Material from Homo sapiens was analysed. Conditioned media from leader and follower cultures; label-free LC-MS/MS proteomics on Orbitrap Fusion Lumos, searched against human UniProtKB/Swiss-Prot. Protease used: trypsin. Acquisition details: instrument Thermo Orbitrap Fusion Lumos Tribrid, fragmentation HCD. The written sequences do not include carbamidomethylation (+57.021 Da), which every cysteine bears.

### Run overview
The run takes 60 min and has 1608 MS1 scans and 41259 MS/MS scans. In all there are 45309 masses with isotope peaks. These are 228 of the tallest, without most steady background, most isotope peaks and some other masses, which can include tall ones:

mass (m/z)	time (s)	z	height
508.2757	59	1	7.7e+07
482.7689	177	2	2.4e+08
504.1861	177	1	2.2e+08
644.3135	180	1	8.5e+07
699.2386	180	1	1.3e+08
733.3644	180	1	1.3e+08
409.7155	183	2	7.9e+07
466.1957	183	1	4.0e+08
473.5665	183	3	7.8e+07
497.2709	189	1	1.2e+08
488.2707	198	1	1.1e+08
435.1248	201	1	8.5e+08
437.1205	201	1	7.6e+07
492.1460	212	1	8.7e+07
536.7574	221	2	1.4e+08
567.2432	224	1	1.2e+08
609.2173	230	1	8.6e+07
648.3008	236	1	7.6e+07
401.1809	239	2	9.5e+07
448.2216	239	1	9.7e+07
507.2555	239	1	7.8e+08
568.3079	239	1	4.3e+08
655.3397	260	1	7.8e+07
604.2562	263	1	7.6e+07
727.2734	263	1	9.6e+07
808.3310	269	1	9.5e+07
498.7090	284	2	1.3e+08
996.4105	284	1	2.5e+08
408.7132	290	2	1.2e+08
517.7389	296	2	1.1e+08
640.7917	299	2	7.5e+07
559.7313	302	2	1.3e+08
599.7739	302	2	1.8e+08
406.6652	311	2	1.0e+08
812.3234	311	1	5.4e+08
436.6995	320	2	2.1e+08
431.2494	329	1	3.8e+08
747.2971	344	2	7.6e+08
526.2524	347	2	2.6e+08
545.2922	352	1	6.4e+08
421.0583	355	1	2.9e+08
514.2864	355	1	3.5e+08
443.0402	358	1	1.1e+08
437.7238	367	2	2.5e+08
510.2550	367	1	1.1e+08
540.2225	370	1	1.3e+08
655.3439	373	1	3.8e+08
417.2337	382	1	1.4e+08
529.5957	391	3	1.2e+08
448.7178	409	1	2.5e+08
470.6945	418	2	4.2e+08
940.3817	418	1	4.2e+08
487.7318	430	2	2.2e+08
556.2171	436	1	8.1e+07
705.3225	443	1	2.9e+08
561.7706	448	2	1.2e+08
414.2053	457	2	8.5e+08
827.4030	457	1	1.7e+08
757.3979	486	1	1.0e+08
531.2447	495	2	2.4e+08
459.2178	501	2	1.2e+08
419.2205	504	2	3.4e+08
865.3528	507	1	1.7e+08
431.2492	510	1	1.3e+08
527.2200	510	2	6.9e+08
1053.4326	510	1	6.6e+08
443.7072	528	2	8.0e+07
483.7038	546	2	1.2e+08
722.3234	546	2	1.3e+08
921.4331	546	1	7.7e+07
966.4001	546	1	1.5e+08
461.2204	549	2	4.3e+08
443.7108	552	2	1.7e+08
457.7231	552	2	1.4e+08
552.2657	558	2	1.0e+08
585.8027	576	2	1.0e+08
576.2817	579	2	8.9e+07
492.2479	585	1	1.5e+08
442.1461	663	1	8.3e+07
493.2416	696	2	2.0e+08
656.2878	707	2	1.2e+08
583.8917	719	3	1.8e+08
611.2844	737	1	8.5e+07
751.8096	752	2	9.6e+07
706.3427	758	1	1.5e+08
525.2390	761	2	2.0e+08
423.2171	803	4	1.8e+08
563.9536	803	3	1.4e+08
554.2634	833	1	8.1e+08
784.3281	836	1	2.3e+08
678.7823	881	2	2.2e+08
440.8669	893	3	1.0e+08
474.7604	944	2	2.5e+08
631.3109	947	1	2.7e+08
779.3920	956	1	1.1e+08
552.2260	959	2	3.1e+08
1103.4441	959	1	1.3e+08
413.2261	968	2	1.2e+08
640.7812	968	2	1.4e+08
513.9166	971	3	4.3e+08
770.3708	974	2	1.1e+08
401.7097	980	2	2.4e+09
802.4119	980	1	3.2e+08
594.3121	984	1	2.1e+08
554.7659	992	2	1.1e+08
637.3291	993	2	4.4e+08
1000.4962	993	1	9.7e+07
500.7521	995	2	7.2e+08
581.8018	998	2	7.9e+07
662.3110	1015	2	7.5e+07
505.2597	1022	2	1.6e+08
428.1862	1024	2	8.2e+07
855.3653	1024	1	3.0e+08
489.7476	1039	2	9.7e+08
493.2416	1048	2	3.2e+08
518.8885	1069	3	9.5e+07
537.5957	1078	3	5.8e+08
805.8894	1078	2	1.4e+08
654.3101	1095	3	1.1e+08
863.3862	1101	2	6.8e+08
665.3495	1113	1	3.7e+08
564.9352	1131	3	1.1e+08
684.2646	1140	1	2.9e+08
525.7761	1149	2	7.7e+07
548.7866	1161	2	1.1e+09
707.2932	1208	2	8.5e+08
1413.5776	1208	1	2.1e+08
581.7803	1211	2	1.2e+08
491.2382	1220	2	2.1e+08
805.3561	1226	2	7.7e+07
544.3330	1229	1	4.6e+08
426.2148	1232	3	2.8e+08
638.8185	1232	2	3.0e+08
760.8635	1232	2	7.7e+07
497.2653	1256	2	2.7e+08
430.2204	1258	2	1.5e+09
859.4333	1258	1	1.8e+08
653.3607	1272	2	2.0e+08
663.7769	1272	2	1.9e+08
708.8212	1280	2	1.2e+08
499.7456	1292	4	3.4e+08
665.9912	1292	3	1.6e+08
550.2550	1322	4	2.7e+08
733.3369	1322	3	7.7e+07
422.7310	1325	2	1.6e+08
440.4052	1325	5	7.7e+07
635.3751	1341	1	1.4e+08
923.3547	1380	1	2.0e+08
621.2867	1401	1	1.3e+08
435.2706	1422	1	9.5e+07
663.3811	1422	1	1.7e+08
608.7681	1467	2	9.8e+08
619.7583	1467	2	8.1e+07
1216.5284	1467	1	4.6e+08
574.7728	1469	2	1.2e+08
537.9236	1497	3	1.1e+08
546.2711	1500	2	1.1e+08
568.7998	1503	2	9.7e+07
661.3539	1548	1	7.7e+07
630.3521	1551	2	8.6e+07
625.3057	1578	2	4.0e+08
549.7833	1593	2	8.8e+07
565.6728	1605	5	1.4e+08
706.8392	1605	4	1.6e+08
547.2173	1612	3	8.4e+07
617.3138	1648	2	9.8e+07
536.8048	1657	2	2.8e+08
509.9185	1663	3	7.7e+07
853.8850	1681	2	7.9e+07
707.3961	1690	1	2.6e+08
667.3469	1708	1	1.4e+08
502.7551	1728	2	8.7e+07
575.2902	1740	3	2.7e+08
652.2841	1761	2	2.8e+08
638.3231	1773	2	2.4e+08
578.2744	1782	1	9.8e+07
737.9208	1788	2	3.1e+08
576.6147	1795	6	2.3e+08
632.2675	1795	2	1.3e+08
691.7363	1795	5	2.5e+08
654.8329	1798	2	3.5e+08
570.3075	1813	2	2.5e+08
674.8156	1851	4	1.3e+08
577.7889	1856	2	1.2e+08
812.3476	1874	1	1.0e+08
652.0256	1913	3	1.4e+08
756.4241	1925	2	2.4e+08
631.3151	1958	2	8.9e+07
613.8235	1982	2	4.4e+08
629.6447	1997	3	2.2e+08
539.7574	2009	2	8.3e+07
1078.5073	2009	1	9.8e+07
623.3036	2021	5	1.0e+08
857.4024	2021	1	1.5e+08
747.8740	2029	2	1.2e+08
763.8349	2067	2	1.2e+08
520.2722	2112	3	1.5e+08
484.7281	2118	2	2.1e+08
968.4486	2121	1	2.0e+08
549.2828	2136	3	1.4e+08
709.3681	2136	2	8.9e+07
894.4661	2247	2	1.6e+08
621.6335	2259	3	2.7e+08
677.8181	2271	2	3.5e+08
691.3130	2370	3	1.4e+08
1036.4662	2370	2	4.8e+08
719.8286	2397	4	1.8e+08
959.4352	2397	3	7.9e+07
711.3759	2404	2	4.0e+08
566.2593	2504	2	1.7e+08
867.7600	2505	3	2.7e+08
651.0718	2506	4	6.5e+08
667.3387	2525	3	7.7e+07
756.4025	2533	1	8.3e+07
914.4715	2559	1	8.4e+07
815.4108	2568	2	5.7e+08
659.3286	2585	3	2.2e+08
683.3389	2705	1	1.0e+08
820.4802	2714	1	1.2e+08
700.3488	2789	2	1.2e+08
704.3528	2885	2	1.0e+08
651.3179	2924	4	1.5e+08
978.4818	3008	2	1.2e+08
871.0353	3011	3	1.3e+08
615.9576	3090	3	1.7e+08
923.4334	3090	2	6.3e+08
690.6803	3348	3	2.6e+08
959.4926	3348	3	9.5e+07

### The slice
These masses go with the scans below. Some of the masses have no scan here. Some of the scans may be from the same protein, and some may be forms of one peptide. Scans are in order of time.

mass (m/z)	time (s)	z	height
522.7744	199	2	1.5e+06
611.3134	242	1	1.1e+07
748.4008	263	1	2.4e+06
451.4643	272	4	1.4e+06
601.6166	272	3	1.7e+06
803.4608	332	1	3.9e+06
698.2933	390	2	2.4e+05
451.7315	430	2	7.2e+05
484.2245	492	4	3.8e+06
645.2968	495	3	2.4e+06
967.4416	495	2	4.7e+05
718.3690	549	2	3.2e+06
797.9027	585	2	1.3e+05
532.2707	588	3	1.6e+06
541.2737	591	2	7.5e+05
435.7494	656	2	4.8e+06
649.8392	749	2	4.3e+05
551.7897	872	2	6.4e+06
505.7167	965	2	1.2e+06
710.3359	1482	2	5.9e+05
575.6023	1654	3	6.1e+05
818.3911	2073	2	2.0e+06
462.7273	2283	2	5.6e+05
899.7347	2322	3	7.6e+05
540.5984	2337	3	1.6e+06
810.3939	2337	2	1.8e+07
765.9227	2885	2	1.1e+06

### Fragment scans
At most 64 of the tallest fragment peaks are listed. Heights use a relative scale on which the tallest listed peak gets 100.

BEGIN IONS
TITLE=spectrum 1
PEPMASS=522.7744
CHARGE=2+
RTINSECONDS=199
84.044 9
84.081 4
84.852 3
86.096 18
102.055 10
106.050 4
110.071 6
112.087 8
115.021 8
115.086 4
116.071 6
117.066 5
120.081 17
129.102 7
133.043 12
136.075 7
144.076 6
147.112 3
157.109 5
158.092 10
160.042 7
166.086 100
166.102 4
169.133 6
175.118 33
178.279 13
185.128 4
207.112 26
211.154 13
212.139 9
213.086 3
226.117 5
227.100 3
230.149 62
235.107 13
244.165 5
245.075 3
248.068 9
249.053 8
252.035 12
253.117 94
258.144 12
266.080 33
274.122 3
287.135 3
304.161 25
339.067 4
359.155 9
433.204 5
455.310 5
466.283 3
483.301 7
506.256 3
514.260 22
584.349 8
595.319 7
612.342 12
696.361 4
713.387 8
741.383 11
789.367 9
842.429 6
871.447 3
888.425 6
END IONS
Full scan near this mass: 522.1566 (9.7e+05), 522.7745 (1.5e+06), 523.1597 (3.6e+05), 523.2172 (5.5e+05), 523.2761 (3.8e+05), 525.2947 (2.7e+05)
Labelled peaks: 175.12 y1; 304.16 y2; 433.20 y3; 789.37 y7; 888.43 y8; 483.30 b5; 612.34 b6; 741.38 b7; 157.11 y1-H2O; 158.09 y1-NH3; 287.14 y2-NH3; 466.28 b5-NH3; 595.32 b6-NH3; 584.35 a6; 713.39 a7; 514.26 parent-NH3^2; 84.04 E-H2O immonium; 86.10 L/I immonium; 102.06 E immonium; 112.09 R-NH3 immonium
Peptide: RVGGLEEER
Match confidence: secure, 99%
Close rivals: none
Protein: Amyloid beta precursor like protein 2 (APLP2, Q06481)

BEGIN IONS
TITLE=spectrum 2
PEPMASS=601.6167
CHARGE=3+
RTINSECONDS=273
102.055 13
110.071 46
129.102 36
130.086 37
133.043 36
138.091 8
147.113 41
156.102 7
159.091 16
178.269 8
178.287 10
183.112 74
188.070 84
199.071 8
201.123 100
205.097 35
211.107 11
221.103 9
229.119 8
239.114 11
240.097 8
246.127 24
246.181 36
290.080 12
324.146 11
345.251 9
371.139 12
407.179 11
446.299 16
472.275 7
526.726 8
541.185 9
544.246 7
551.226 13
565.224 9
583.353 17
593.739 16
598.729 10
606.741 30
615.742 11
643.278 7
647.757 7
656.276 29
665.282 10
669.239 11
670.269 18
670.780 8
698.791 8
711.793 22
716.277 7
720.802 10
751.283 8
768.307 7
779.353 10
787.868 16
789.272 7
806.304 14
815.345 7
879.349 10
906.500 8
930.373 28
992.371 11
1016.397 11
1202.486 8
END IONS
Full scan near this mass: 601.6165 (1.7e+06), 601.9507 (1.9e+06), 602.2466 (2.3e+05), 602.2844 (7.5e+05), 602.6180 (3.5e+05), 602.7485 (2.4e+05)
Labelled peaks: 147.11 y1; 246.18 y2; 345.25 y3; 446.30 y4; 583.35 y5; 906.50 y7; 787.87 y12^2; 229.12 b2; 129.10 y1-H2O; 130.09 y1-NH3; 779.35 y12-NH3^2; 211.11 b2-H2O; 371.14 b3-H2O; 751.28 b6-H2O; 879.35 b7-H2O; 1016.40 b8-H2O; 1202.49 b9-H2O; 670.27 b10-H2O^2; 720.80 b11-H2O^2; 102.06 a1; 201.12 a2; 541.19 int CENH; 110.07 H immonium; 133.04 C(cam) immonium; 159.09 W immonium
Peptide: EVCENHQHWHTVVK
Match confidence: secure, 99%
Close rivals: none
Protein: Amyloid beta precursor like protein 2 (APLP2, Q06481)

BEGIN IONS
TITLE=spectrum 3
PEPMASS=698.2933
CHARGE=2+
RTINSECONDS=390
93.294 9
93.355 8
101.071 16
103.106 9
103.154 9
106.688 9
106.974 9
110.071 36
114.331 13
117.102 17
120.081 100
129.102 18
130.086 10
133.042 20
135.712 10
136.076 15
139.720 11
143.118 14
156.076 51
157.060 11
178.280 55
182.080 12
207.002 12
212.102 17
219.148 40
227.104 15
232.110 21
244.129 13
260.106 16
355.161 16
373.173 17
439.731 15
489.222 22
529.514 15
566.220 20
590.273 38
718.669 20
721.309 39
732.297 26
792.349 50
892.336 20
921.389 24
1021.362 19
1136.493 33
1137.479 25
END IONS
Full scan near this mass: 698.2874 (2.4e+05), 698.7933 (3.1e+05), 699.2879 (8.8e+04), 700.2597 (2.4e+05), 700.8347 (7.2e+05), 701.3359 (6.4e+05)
Labelled peaks: 489.22 y4; 590.27 y5; 721.31 y6; 792.35 y7; 921.39 y8; 1136.49 y10; 260.11 b2; 232.11 a2; 101.07 Q immonium; 133.04 C(cam) immonium
Peptide: VCSQEAMTGPCR
Match confidence: secure, 99%
Close rivals: none
Protein: Amyloid beta precursor like protein 2 (APLP2, Q06481)

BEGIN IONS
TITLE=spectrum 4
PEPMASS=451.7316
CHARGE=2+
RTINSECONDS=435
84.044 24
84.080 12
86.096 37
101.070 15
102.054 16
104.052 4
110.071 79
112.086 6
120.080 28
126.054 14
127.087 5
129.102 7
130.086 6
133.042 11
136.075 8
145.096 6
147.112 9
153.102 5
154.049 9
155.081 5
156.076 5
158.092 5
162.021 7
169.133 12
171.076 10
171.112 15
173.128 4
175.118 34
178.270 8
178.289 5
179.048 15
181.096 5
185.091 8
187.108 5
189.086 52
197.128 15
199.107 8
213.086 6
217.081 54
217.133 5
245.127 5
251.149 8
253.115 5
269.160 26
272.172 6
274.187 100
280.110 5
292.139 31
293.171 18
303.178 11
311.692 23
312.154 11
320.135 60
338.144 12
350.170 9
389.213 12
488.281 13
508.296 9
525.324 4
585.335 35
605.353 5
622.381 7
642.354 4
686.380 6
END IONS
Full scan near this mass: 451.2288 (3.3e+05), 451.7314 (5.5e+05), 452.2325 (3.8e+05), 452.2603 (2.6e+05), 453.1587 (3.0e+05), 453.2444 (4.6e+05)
Labelled peaks: 175.12 y1; 274.19 y2; 389.21 y3; 488.28 y4; 585.34 y5; 293.17 y5^2; 686.38 y6; 217.08 b2; 158.09 y1-NH3; 189.09 a2; 312.15 int PVD; 84.04 E-H2O immonium; 102.05 E immonium; 112.09 R-NH3 immonium
Peptide: SETPVDVR
Match confidence: secure, 99%
Close rivals: none
Protein: Amyloid beta precursor like protein 2 (APLP2, Q06481)

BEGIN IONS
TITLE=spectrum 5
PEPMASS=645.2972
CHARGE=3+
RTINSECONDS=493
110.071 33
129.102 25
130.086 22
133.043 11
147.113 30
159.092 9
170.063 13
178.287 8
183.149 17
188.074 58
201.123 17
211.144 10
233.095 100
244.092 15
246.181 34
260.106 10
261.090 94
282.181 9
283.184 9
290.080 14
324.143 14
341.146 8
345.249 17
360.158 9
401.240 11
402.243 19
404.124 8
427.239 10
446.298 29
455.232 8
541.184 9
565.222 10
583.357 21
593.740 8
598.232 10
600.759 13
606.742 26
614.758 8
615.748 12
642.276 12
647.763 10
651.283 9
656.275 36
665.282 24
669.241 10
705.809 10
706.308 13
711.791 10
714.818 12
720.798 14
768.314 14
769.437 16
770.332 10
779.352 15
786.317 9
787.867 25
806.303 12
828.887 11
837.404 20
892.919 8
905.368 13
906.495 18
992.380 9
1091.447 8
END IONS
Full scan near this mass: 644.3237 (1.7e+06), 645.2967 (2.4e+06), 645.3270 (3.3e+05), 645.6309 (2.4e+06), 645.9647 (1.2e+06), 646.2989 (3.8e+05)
Relative to scan 2, this peptide measures about 131.04 Da heavier. Shared peaks include that scan's y1, y2, y3, y4, y5, y7 and y12^2. Shifted by that mass: scan 2's b2 to 360.16 (b3 here).
Labelled peaks: 147.11 y1; 246.18 y2; 345.25 y3; 446.30 y4; 583.36 y5; 769.44 y6; 906.50 y7; 787.87 y12^2; 837.40 y13^2; 261.09 b2; 360.16 b3; 129.10 y1-H2O; 130.09 y1-NH3; 779.35 y12-NH3^2; 828.89 y13-NH3^2; 892.92 y14-H2O^2; 786.32 b12-H2O^2; 233.10 a2; 201.12 int TV; 244.09 int EN; 260.11 int VC; 290.08 int CE; 324.14 int HW; 404.12 int CEN; 541.18 int CENH; 110.07 H immonium; 133.04 C(cam) immonium; 159.09 W immonium
Peptide: MEVCENHQHWHTVVK
Match confidence: secure, 99%
Close rivals: none
Protein: Amyloid beta precursor like protein 2 (APLP2, Q06481)

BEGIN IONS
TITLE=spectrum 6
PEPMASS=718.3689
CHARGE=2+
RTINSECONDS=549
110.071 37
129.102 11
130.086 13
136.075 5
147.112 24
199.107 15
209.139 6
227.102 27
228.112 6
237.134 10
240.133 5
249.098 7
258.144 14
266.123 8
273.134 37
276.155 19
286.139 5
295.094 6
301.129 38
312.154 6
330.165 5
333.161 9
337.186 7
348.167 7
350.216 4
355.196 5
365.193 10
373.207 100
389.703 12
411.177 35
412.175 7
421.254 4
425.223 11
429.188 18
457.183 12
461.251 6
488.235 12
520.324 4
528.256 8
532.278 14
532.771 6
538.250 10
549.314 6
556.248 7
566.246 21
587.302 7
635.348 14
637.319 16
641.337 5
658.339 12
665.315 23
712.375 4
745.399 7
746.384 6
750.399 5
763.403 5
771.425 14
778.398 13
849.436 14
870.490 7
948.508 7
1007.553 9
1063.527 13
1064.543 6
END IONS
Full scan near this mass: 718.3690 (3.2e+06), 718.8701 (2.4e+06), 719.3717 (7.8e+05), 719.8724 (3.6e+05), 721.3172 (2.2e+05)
Labelled peaks: 147.11 y1; 276.16 y2; 373.21 y3; 488.24 y4; 587.30 y5; 658.34 y6; 771.43 y7; 870.49 y8; 1007.55 y9; 301.13 b2; 429.19 b3; 566.25 b4; 665.32 b5; 778.40 b6; 389.70 b6^2; 849.44 b7; 425.22 b7^2; 948.51 b8; 1063.53 b9; 129.10 y1-H2O; 130.09 y1-NH3; 258.14 y2-H2O; 355.20 y3-H2O; 411.18 b3-H2O; 273.13 a2; 538.25 a4; 637.32 a5; 750.40 a6; 199.11 int PE-CO; 209.14 int HV-CO; 227.10 int PE; 237.13 int HV; 266.12 int QH; 286.14 int AVD; 312.15 int VDP; 350.22 int HVL; 365.19 int QHV; 421.25 int HVLA; 528.26 int YQHV; 110.07 H immonium; 136.08 Y immonium
Peptide: HYQHVLAVDPEK
Match confidence: secure, 99%
Close rivals: none
Protein: Amyloid beta precursor like protein 2 (APLP2, Q06481)

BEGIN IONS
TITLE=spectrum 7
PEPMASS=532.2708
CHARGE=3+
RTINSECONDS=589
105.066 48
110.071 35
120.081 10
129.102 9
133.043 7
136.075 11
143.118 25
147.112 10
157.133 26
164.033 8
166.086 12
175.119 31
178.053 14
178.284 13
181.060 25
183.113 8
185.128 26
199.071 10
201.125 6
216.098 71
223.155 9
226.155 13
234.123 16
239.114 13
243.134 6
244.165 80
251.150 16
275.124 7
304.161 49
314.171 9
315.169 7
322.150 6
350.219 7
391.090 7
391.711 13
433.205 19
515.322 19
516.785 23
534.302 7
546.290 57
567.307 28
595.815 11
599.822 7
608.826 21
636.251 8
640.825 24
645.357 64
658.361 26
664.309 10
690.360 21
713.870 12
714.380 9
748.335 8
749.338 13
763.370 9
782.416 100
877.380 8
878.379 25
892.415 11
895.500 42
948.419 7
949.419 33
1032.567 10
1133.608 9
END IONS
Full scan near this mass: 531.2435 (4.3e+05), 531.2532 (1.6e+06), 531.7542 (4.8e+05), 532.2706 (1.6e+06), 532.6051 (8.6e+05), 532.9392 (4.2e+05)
Labelled peaks: 175.12 y1; 304.16 y2; 433.21 y3; 546.29 y4; 645.36 y5; 782.42 y6; 391.71 y6^2; 895.50 y7; 1032.57 y8; 516.79 y8^2; 1133.61 y9; 567.31 y9^2; 640.83 y10^2; 690.36 y11^2; 216.10 b2; 315.17 b3; 608.83 y10-CH4SO^2; 658.36 y11-CH4SO^2; 199.07 b2-NH3; 223.16 int HL-CO; 239.11 int TH; 243.13 int IE; 251.15 int HL; 350.22 int LHV; 110.07 H immonium
Peptide: SQVM(ox)THLHVIEER
Match confidence: secure, 99%
Close rivals: none
Protein: Amyloid beta precursor like protein 2 (APLP2, Q06481)

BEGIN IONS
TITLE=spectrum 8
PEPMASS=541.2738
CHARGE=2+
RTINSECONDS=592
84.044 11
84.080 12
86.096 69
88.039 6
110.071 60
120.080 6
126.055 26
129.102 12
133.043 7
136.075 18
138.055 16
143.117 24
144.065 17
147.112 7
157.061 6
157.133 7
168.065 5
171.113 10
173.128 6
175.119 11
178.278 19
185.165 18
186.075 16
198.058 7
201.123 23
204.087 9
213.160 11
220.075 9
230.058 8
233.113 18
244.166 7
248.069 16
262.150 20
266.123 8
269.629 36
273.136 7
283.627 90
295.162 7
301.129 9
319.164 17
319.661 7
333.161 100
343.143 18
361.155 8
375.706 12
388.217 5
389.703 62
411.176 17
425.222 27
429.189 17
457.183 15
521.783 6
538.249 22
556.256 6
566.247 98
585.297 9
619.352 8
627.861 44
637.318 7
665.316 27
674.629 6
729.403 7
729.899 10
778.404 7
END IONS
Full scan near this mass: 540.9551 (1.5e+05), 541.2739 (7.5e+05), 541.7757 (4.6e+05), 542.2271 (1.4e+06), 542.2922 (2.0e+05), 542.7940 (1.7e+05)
Compared with scan 6, this peptide measures about 354.19 Da lighter. The peaks in common include scan 6's b2, b3, b4, b5, b6, b6^2 and b7^2. Moved by the same mass: that scan's y5 to 233.11 (y2 here).
Labelled peaks: 233.11 y2; 301.13 b2; 429.19 b3; 566.25 b4; 283.63 b4^2; 665.32 b5; 333.16 b5^2; 778.40 b6; 389.70 b6^2; 425.22 b7^2; 411.18 b3-H2O; 273.14 a2; 538.25 a4; 637.32 a5; 143.12 int AV-CO; 171.11 int AV; 185.17 int VL-CO; 213.16 int VL; 266.12 int QH; 84.04 Q-NH3 immonium; 86.10 L/I immonium; 88.04 D immonium; 110.07 H immonium; 136.08 Y immonium
Peptide: HYQHVLAVD
Match confidence: probable, 95%
Close rivals: none
Protein: Amyloid beta precursor like protein 2 (APLP2, Q06481)

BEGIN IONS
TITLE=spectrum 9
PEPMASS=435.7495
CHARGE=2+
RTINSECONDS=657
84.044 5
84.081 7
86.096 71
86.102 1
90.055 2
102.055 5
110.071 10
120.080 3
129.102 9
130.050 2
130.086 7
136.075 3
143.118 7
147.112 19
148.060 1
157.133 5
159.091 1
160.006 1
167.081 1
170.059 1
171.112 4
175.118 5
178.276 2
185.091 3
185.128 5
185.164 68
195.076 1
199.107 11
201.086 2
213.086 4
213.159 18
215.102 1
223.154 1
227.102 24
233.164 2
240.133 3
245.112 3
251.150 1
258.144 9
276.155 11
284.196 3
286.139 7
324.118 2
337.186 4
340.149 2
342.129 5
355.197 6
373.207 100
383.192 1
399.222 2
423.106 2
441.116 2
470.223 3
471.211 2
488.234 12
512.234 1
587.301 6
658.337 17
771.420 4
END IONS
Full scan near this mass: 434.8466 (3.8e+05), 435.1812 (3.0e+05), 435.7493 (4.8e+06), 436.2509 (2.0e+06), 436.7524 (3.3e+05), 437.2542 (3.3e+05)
Compared with scan 6, the neutral mass is about 565.24 Da lighter. Recurring here: that scan's y1, y2, y3, y4, y5, y6 and y7. Shifted by that mass: scan 6's b6 to 213.16 (b2 here), b7 to 284.20 (b3 here).
Labelled peaks: 147.11 y1; 276.16 y2; 373.21 y3; 488.23 y4; 587.30 y5; 658.34 y6; 771.42 y7; 213.16 b2; 284.20 b3; 129.10 y1-H2O; 130.09 y1-NH3; 258.14 y2-H2O; 355.20 y3-H2O; 470.22 y4-H2O; 471.21 y4-NH3; 185.16 a2; 143.12 int AV-CO; 157.13 int LA-CO; 171.11 int AV; 185.09 int DP-CO; 185.13 int LA; 199.11 int PE-CO; 213.09 int DP; 215.10 int VD; 227.10 int PE; 286.14 int AVD; 324.12 int DPE-H2O; 342.13 int DPE; 383.19 int AVDP; 399.22 int LAVD; 84.04 E-H2O immonium; 84.08 K-NH3 immonium; 86.10 L/I immonium; 102.06 E immonium
Peptide: VLAVDPEK
Match confidence: secure, 99%
Close rivals: none
Protein: Amyloid beta precursor like protein 2 (APLP2, Q06481)

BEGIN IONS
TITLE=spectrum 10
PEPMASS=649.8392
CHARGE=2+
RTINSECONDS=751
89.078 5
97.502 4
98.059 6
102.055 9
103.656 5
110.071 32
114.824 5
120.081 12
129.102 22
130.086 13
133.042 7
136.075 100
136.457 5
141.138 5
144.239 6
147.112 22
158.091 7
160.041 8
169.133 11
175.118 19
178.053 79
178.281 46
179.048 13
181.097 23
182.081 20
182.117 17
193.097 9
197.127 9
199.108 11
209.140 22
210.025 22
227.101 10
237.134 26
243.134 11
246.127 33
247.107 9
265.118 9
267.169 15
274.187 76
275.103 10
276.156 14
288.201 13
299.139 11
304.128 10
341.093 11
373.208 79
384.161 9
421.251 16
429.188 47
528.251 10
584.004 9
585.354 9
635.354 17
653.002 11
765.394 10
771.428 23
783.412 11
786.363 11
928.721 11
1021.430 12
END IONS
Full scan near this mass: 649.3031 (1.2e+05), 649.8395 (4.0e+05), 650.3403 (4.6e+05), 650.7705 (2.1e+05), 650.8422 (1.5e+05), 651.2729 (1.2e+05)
Against scan 6, the neutral mass is about 137.06 Da lighter. Shared peaks include scan 6's y1, y2, y3 and y7. Shifted by that mass: scan 6's b4 to 429.19 (b3 here), b5 to 528.25 (b4 here).
Labelled peaks: 147.11 y1; 276.16 y2; 373.21 y3; 771.43 y7; 429.19 b3; 528.25 b4; 129.10 y1-H2O; 130.09 y1-NH3; 275.10 b2-NH3; 102.06 E immonium; 110.07 H immonium; 136.08 Y immonium
Peptide: YQHVLAVDPEK
Match confidence: secure, 99%
Close rivals: none
Protein: Amyloid beta precursor like protein 2 (APLP2, Q06481)

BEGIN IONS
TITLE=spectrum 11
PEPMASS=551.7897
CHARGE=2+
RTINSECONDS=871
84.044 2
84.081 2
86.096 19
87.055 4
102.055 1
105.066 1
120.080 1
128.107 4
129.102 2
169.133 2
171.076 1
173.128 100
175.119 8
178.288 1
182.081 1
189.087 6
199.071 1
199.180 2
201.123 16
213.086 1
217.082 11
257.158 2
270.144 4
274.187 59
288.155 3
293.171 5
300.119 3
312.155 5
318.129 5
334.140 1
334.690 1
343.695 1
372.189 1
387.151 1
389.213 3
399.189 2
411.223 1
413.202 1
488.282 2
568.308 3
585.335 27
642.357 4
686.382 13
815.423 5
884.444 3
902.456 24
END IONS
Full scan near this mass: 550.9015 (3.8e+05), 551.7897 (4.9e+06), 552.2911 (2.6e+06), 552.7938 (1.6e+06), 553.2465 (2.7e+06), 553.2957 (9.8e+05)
Against scan 4, this peptide measures about 200.12 Da heavier. Shared peaks include scan 4's y1, y2, y3, y4, y5, y5^2 and y6.
Labelled peaks: 175.12 y1; 274.19 y2; 389.21 y3; 488.28 y4; 585.34 y5; 293.17 y5^2; 686.38 y6; 343.70 y6^2; 815.42 y7; 902.46 y8; 201.12 b2; 288.16 b3; 257.16 y2-NH3; 372.19 y3-NH3; 568.31 y5-NH3; 334.69 y6-H2O^2; 884.44 y8-H2O; 270.14 b3-H2O; 399.19 b4-H2O; 173.13 a2; 189.09 int SE-CO; 199.07 int SE-H2O; 217.08 int SE; 300.12 int SET-H2O; 312.16 int PVD; 318.13 int SET; 411.22 int PVDV; 413.20 int TPVD; 84.04 E-H2O immonium; 86.10 L/I immonium; 102.06 E immonium
Peptide: SISETPVDVR
Match confidence: secure, 99%
Close rivals: none
Protein: Amyloid beta precursor like protein 2 (APLP2, Q06481)

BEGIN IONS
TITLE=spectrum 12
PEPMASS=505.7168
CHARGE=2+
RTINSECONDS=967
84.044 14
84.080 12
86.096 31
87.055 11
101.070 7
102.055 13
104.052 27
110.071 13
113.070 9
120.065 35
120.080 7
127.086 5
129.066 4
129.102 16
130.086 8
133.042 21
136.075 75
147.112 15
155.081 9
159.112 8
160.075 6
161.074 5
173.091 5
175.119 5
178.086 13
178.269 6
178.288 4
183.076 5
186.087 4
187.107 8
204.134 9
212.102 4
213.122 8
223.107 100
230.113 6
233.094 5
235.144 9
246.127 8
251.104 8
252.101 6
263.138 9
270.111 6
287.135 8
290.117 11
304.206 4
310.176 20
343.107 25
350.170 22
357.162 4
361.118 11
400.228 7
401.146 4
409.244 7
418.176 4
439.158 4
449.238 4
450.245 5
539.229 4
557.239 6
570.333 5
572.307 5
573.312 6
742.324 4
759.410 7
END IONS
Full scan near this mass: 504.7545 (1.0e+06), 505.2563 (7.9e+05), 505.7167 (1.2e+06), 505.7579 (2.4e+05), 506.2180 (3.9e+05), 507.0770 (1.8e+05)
Labelled peaks: 120.07 y1; 251.10 y2; 361.12 b3; 233.09 y2-H2O; 290.12 y3-H2O; 418.18 y4-H2O; 183.08 b2-H2O; 343.11 b3-H2O; 557.24 b5-H2O; 742.32 b7-H2O; 102.06 a1; 173.09 a2; 287.14 int TQG; 84.04 E-H2O immonium; 86.10 L/I immonium; 101.07 Q immonium; 104.05 M immonium; 133.04 C(cam) immonium
Peptide: EACLTQGMT
Match confidence: uncertain, 50%
Close rivals: none
Protein: Amyloid beta precursor like protein 2 (APLP2, Q06481), if the peptide is right

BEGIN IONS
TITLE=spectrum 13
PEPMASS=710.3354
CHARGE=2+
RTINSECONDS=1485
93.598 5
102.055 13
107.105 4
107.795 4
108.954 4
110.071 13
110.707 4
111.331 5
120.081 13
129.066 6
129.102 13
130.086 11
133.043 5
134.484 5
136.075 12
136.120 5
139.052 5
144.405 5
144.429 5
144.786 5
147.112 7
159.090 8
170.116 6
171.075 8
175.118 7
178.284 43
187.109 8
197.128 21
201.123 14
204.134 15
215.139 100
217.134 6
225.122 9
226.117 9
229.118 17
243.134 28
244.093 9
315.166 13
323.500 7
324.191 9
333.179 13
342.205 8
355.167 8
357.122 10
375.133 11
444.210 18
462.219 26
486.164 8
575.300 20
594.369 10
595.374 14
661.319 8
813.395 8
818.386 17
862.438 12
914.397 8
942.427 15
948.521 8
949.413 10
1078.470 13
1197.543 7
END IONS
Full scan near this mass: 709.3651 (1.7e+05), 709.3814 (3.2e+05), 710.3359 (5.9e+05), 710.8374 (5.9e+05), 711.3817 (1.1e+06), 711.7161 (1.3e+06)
Labelled peaks: 147.11 y1; 204.13 y2; 333.18 y3; 462.22 y4; 575.30 y5; 818.39 y7; 1078.47 y9; 243.13 b2; 342.21 b3; 129.10 y1-H2O; 130.09 y1-NH3; 187.11 y2-NH3; 315.17 y3-H2O; 444.21 y4-H2O; 225.12 b2-H2O; 324.19 b3-H2O; 102.06 a1; 215.14 a2; 201.12 int VE-CO; 229.12 int VE; 244.09 int NE; 357.12 int EMN-H2O; 375.13 int EMN
Peptide: EIVEMNEIEEGK
Match confidence: secure, 99%
Close rivals: none
Protein: STE20-like serine/threonine-protein kinase (SLK, Q9H2G2)

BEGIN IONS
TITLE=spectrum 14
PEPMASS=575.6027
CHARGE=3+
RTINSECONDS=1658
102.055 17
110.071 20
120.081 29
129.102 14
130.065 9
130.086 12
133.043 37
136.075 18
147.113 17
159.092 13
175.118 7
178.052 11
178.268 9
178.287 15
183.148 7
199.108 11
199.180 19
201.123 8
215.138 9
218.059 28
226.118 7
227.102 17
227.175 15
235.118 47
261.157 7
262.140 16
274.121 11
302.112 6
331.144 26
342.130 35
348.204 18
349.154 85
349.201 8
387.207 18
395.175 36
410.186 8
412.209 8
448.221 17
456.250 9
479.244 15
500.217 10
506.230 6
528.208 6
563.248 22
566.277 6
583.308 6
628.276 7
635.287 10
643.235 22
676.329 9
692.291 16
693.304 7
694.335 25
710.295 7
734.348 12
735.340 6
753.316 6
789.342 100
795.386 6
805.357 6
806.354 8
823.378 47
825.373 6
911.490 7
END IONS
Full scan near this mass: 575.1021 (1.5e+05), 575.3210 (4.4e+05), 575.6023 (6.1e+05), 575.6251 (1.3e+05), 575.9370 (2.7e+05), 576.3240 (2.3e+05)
Labelled peaks: 147.11 y1; 262.14 y2; 448.22 y3; 563.25 y4; 692.29 y5; 789.34 y6; 395.18 y6^2; 235.12 b2; 348.20 b3; 479.24 b4; 566.28 b5; 694.34 b6; 823.38 b7; 129.10 y1-H2O; 130.09 y1-NH3; 676.33 b6-H2O; 805.36 b7-H2O; 806.35 b7-NH3; 795.39 a7; 199.11 int PE-CO; 227.10 int PE; 274.12 int DW-CO; 302.11 int DW; 342.13 int PED; 528.21 int PEDW; 643.24 int PEDWD; 102.06 E immonium; 110.07 H immonium; 159.09 W immonium
Peptide: PHLMSQELPEDWDK
Match confidence: secure, 99%
Close rivals: none
Protein: Protein disulfide-isomerase (P4HB, P07237)

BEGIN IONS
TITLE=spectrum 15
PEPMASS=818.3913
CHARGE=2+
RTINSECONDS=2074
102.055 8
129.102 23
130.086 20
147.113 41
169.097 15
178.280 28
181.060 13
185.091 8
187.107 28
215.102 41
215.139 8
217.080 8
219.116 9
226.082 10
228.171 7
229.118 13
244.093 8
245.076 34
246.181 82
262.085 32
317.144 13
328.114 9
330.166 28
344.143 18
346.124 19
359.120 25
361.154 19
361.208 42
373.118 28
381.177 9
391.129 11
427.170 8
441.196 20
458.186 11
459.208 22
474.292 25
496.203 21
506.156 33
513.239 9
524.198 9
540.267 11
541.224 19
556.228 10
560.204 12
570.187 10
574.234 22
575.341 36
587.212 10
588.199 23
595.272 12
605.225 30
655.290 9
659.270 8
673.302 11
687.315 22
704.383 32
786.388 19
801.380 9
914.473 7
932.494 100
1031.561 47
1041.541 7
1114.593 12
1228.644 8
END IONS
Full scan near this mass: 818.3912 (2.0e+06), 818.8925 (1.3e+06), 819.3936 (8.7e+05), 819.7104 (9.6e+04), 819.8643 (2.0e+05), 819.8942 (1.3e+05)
Labelled peaks: 147.11 y1; 246.18 y2; 361.21 y3; 474.29 y4; 575.34 y5; 704.38 y6; 932.49 y8; 1031.56 y9; 215.10 b2; 344.14 b3; 458.19 b4; 605.23 b5; 129.10 y1-H2O; 130.09 y1-NH3; 228.17 y2-H2O; 1114.59 y10-CH4SO; 1228.64 y11-CH4SO; 541.22 b5-CH4SO; 587.21 b5-H2O; 588.20 b5-NH3; 187.11 a2; 786.39 parent-CH4SO^2; 215.14 int TL; 217.08 int DE-CO; 226.08 int EN-H2O; 229.12 int ID; 244.09 int EN; 245.08 int DE; 262.09 int NM(ox); 328.11 int DET-H2O; 330.17 int TLD; 346.12 int DET; 359.12 int DEN; 361.15 int NM(ox)V; 373.12 int ENM(ox)-H2O; 391.13 int ENM(ox); 459.21 int IDET; 506.16 int DENM(ox); 102.06 E immonium
Peptide: VDENM(ox)VIDETLDVK
Match confidence: secure, 99%
Close rivals: none
Protein: Amyloid beta precursor like protein 2 (APLP2, Q06481)

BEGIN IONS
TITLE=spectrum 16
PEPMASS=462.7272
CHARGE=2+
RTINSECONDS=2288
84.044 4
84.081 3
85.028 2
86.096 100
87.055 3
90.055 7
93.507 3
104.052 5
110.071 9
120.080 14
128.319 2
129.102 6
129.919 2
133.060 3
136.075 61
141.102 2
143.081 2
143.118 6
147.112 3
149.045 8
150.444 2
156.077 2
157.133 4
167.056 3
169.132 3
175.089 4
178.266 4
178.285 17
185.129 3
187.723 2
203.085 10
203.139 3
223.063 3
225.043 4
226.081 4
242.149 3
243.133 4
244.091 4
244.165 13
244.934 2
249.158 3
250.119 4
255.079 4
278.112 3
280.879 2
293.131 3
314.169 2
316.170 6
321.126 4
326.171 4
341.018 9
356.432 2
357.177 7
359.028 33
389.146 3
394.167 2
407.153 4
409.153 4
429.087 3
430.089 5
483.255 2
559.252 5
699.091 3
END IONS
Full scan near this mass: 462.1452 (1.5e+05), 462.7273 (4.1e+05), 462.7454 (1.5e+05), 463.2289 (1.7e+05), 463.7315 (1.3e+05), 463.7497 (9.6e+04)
Labelled peaks: 90.06 y1; 203.14 y2; 203.09 b2; 316.17 b3; 559.25 b5; 185.13 y2-H2O; 175.09 a2; 226.08 int EN-H2O; 243.13 int LE; 244.09 int EN; 250.12 int NY-CO; 278.11 int NY; 314.17 int ALE; 357.18 int LEN; 389.15 int ENY-H2O; 407.15 int ENY; 84.04 E-H2O immonium; 86.10 L/I immonium; 87.06 N immonium; 104.05 M immonium; 136.08 Y immonium
Peptide: MALENYLA
Match confidence: uncertain, 50%
Close rivals: none
Protein: Amyloid beta precursor like protein 2 (APLP2, Q06481), if the peptide is right

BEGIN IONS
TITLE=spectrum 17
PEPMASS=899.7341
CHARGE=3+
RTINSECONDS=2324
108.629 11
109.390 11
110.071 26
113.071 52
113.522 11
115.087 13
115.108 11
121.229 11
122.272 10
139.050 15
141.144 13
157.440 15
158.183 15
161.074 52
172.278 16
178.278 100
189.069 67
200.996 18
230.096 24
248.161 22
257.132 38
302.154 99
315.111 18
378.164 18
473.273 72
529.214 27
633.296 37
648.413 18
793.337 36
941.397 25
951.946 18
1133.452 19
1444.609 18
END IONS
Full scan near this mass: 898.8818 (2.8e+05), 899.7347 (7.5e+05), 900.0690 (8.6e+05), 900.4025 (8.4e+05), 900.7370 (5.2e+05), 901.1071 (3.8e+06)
Labelled peaks: 248.16 y2; 473.27 y4; 633.30 y5; 793.34 y6; 189.07 b2; 302.15 b3; 161.07 a2; 315.11 int PCG; 110.07 H immonium
Peptide: GMLLPCGVDQFHGTEYVCCPQTK
Match confidence: probable, 90%
Close rivals: none
Protein: Amyloid beta precursor like protein 2 (APLP2, Q06481)

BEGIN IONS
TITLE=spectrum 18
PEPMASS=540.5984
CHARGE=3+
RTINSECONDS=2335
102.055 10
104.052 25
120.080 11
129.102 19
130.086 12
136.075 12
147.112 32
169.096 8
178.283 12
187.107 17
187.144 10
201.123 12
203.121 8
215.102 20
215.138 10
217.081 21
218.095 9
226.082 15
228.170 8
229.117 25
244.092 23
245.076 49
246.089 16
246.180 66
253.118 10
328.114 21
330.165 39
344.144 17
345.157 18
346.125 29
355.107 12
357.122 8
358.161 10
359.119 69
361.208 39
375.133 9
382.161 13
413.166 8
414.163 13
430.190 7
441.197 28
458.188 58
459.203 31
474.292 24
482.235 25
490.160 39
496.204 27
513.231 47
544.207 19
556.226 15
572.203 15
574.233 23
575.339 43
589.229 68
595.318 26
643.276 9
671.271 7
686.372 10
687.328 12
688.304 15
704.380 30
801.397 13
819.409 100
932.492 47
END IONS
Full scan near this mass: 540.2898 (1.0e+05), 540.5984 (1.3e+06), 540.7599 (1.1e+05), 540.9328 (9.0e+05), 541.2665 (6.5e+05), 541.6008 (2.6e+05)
Compared with scan 15, this peptide measures about 15.99 Da lighter. Recurring here: scan 15's b4, y1, y2, y3, y4, y5, y6 and y8. Moved by the same mass: that scan's b5 to 589.23.
Labelled peaks: 147.11 y1; 246.18 y2; 361.21 y3; 474.29 y4; 575.34 y5; 704.38 y6; 819.41 y7; 932.49 y8; 215.10 b2; 344.14 b3; 458.19 b4; 589.23 b5; 129.10 y1-H2O; 130.09 y1-NH3; 228.17 y2-H2O; 686.37 y6-H2O; 801.40 y7-H2O; 572.20 b5-NH3; 671.27 b6-NH3; 187.11 a2; 430.19 a4; 187.14 int TL-CO; 201.12 int ID-CO; 215.14 int TL; 217.08 int DE-CO; 218.10 int NM-CO; 226.08 int EN-H2O; 229.12 int ID; 244.09 int EN; 245.08 int DE; 246.09 int NM; 328.11 int DET-H2O; 330.17 int TLD; 345.16 int NMV; 346.13 int DET; 357.12 int ENM-H2O; 358.16 int IDE; 359.12 int DEN; 375.13 int ENM; 490.16 int DENM; 102.06 E immonium; 104.05 M immonium
Peptide: VDENMVIDETLDVK
Match confidence: secure, 99%
Close rivals: none
Protein: Amyloid beta precursor like protein 2 (APLP2, Q06481)

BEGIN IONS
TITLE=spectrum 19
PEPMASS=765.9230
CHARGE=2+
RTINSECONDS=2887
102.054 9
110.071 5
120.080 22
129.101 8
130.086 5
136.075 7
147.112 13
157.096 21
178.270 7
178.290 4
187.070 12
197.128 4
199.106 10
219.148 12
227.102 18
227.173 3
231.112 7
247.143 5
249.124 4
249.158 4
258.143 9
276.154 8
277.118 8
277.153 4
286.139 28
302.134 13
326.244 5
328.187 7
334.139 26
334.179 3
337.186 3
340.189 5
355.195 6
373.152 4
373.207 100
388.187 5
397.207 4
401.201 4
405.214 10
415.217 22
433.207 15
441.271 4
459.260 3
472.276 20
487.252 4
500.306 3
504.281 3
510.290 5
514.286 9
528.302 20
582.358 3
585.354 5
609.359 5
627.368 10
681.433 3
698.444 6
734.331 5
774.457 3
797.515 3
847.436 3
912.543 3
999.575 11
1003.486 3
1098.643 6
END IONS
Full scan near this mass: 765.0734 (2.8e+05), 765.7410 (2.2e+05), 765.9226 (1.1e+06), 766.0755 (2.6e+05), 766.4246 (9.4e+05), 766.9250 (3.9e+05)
Labelled peaks: 147.11 y1; 276.15 y2; 373.21 y3; 472.28 y4; 585.35 y5; 698.44 y6; 797.52 y7; 912.54 y8; 999.58 y9; 1098.64 y10; 157.10 b2; 286.14 b3; 433.21 b4; 734.33 b7; 130.09 y1-NH3; 355.20 y3-H2O; 129.10 a2; 258.14 a3; 405.21 a4; 187.07 int GE; 197.13 int VP; 199.11 int PE-CO; 219.15 int FV-CO; 227.10 int PE; 227.17 int LL; 247.14 int FV; 249.12 int EF-CO; 277.12 int EF; 302.13 int VSD; 326.24 int VLL; 328.19 int DVL; 334.14 int GEF; 401.20 int VSDV; 415.22 int SDVL; 441.27 int DVLL; 102.05 E immonium; 120.08 F immonium
Peptide: VGEFVSDVLLVPEK
Match confidence: secure, 99%
Close rivals: none
Protein: Amyloid beta precursor like protein 2 (APLP2, Q06481)

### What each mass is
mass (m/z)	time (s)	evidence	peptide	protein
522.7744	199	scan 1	RVGGLEEER	APLP2
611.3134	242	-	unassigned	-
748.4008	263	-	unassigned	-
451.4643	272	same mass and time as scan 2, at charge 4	EVCENHQHWHTVVK	APLP2
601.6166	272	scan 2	EVCENHQHWHTVVK	APLP2
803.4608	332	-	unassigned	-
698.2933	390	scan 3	VCSQEAMTGPCR	APLP2
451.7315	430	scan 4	SETPVDVR	APLP2
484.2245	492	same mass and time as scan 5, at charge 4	MEVCENHQHWHTVVK	APLP2
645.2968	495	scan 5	MEVCENHQHWHTVVK	APLP2
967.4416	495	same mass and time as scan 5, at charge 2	MEVCENHQHWHTVVK	APLP2
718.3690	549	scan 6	HYQHVLAVDPEK	APLP2
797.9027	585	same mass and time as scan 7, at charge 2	SQVM(ox)THLHVIEER	APLP2
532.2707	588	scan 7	SQVM(ox)THLHVIEER	APLP2
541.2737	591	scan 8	HYQHVLAVD	APLP2
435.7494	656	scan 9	VLAVDPEK	APLP2
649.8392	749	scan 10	YQHVLAVDPEK	APLP2
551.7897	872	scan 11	SISETPVDVR	APLP2
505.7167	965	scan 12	EACLTQGMT (only a guess)	APLP2, if the peptide is right
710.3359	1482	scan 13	EIVEMNEIEEGK	SLK
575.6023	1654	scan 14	PHLMSQELPEDWDK	P4HB
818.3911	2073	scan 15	VDENM(ox)VIDETLDVK	APLP2
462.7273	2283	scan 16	MALENYLA (uncertain)	APLP2, if the peptide is right
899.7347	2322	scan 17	GMLLPCGVDQFHGTEYVCCPQTK	APLP2
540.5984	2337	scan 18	VDENMVIDETLDVK	APLP2
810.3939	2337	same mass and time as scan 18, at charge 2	VDENMVIDETLDVK	APLP2
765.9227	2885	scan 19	VGEFVSDVLLVPEK	APLP2

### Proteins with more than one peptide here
- Scans 1, 2, 3, 4, 5, 6, 7, 8, 9, 10, 11, 15, 17, 18 and 19: 14 peptides of Amyloid beta precursor like protein 2 (APLP2, Q06481). These scans cover residues 135-148, 157-171, 185-207, 309-320, 510-521, 527-539, 578-587, 649-662 and 670-678 of its 763 residues. Scans 12 and 16 may belong here too.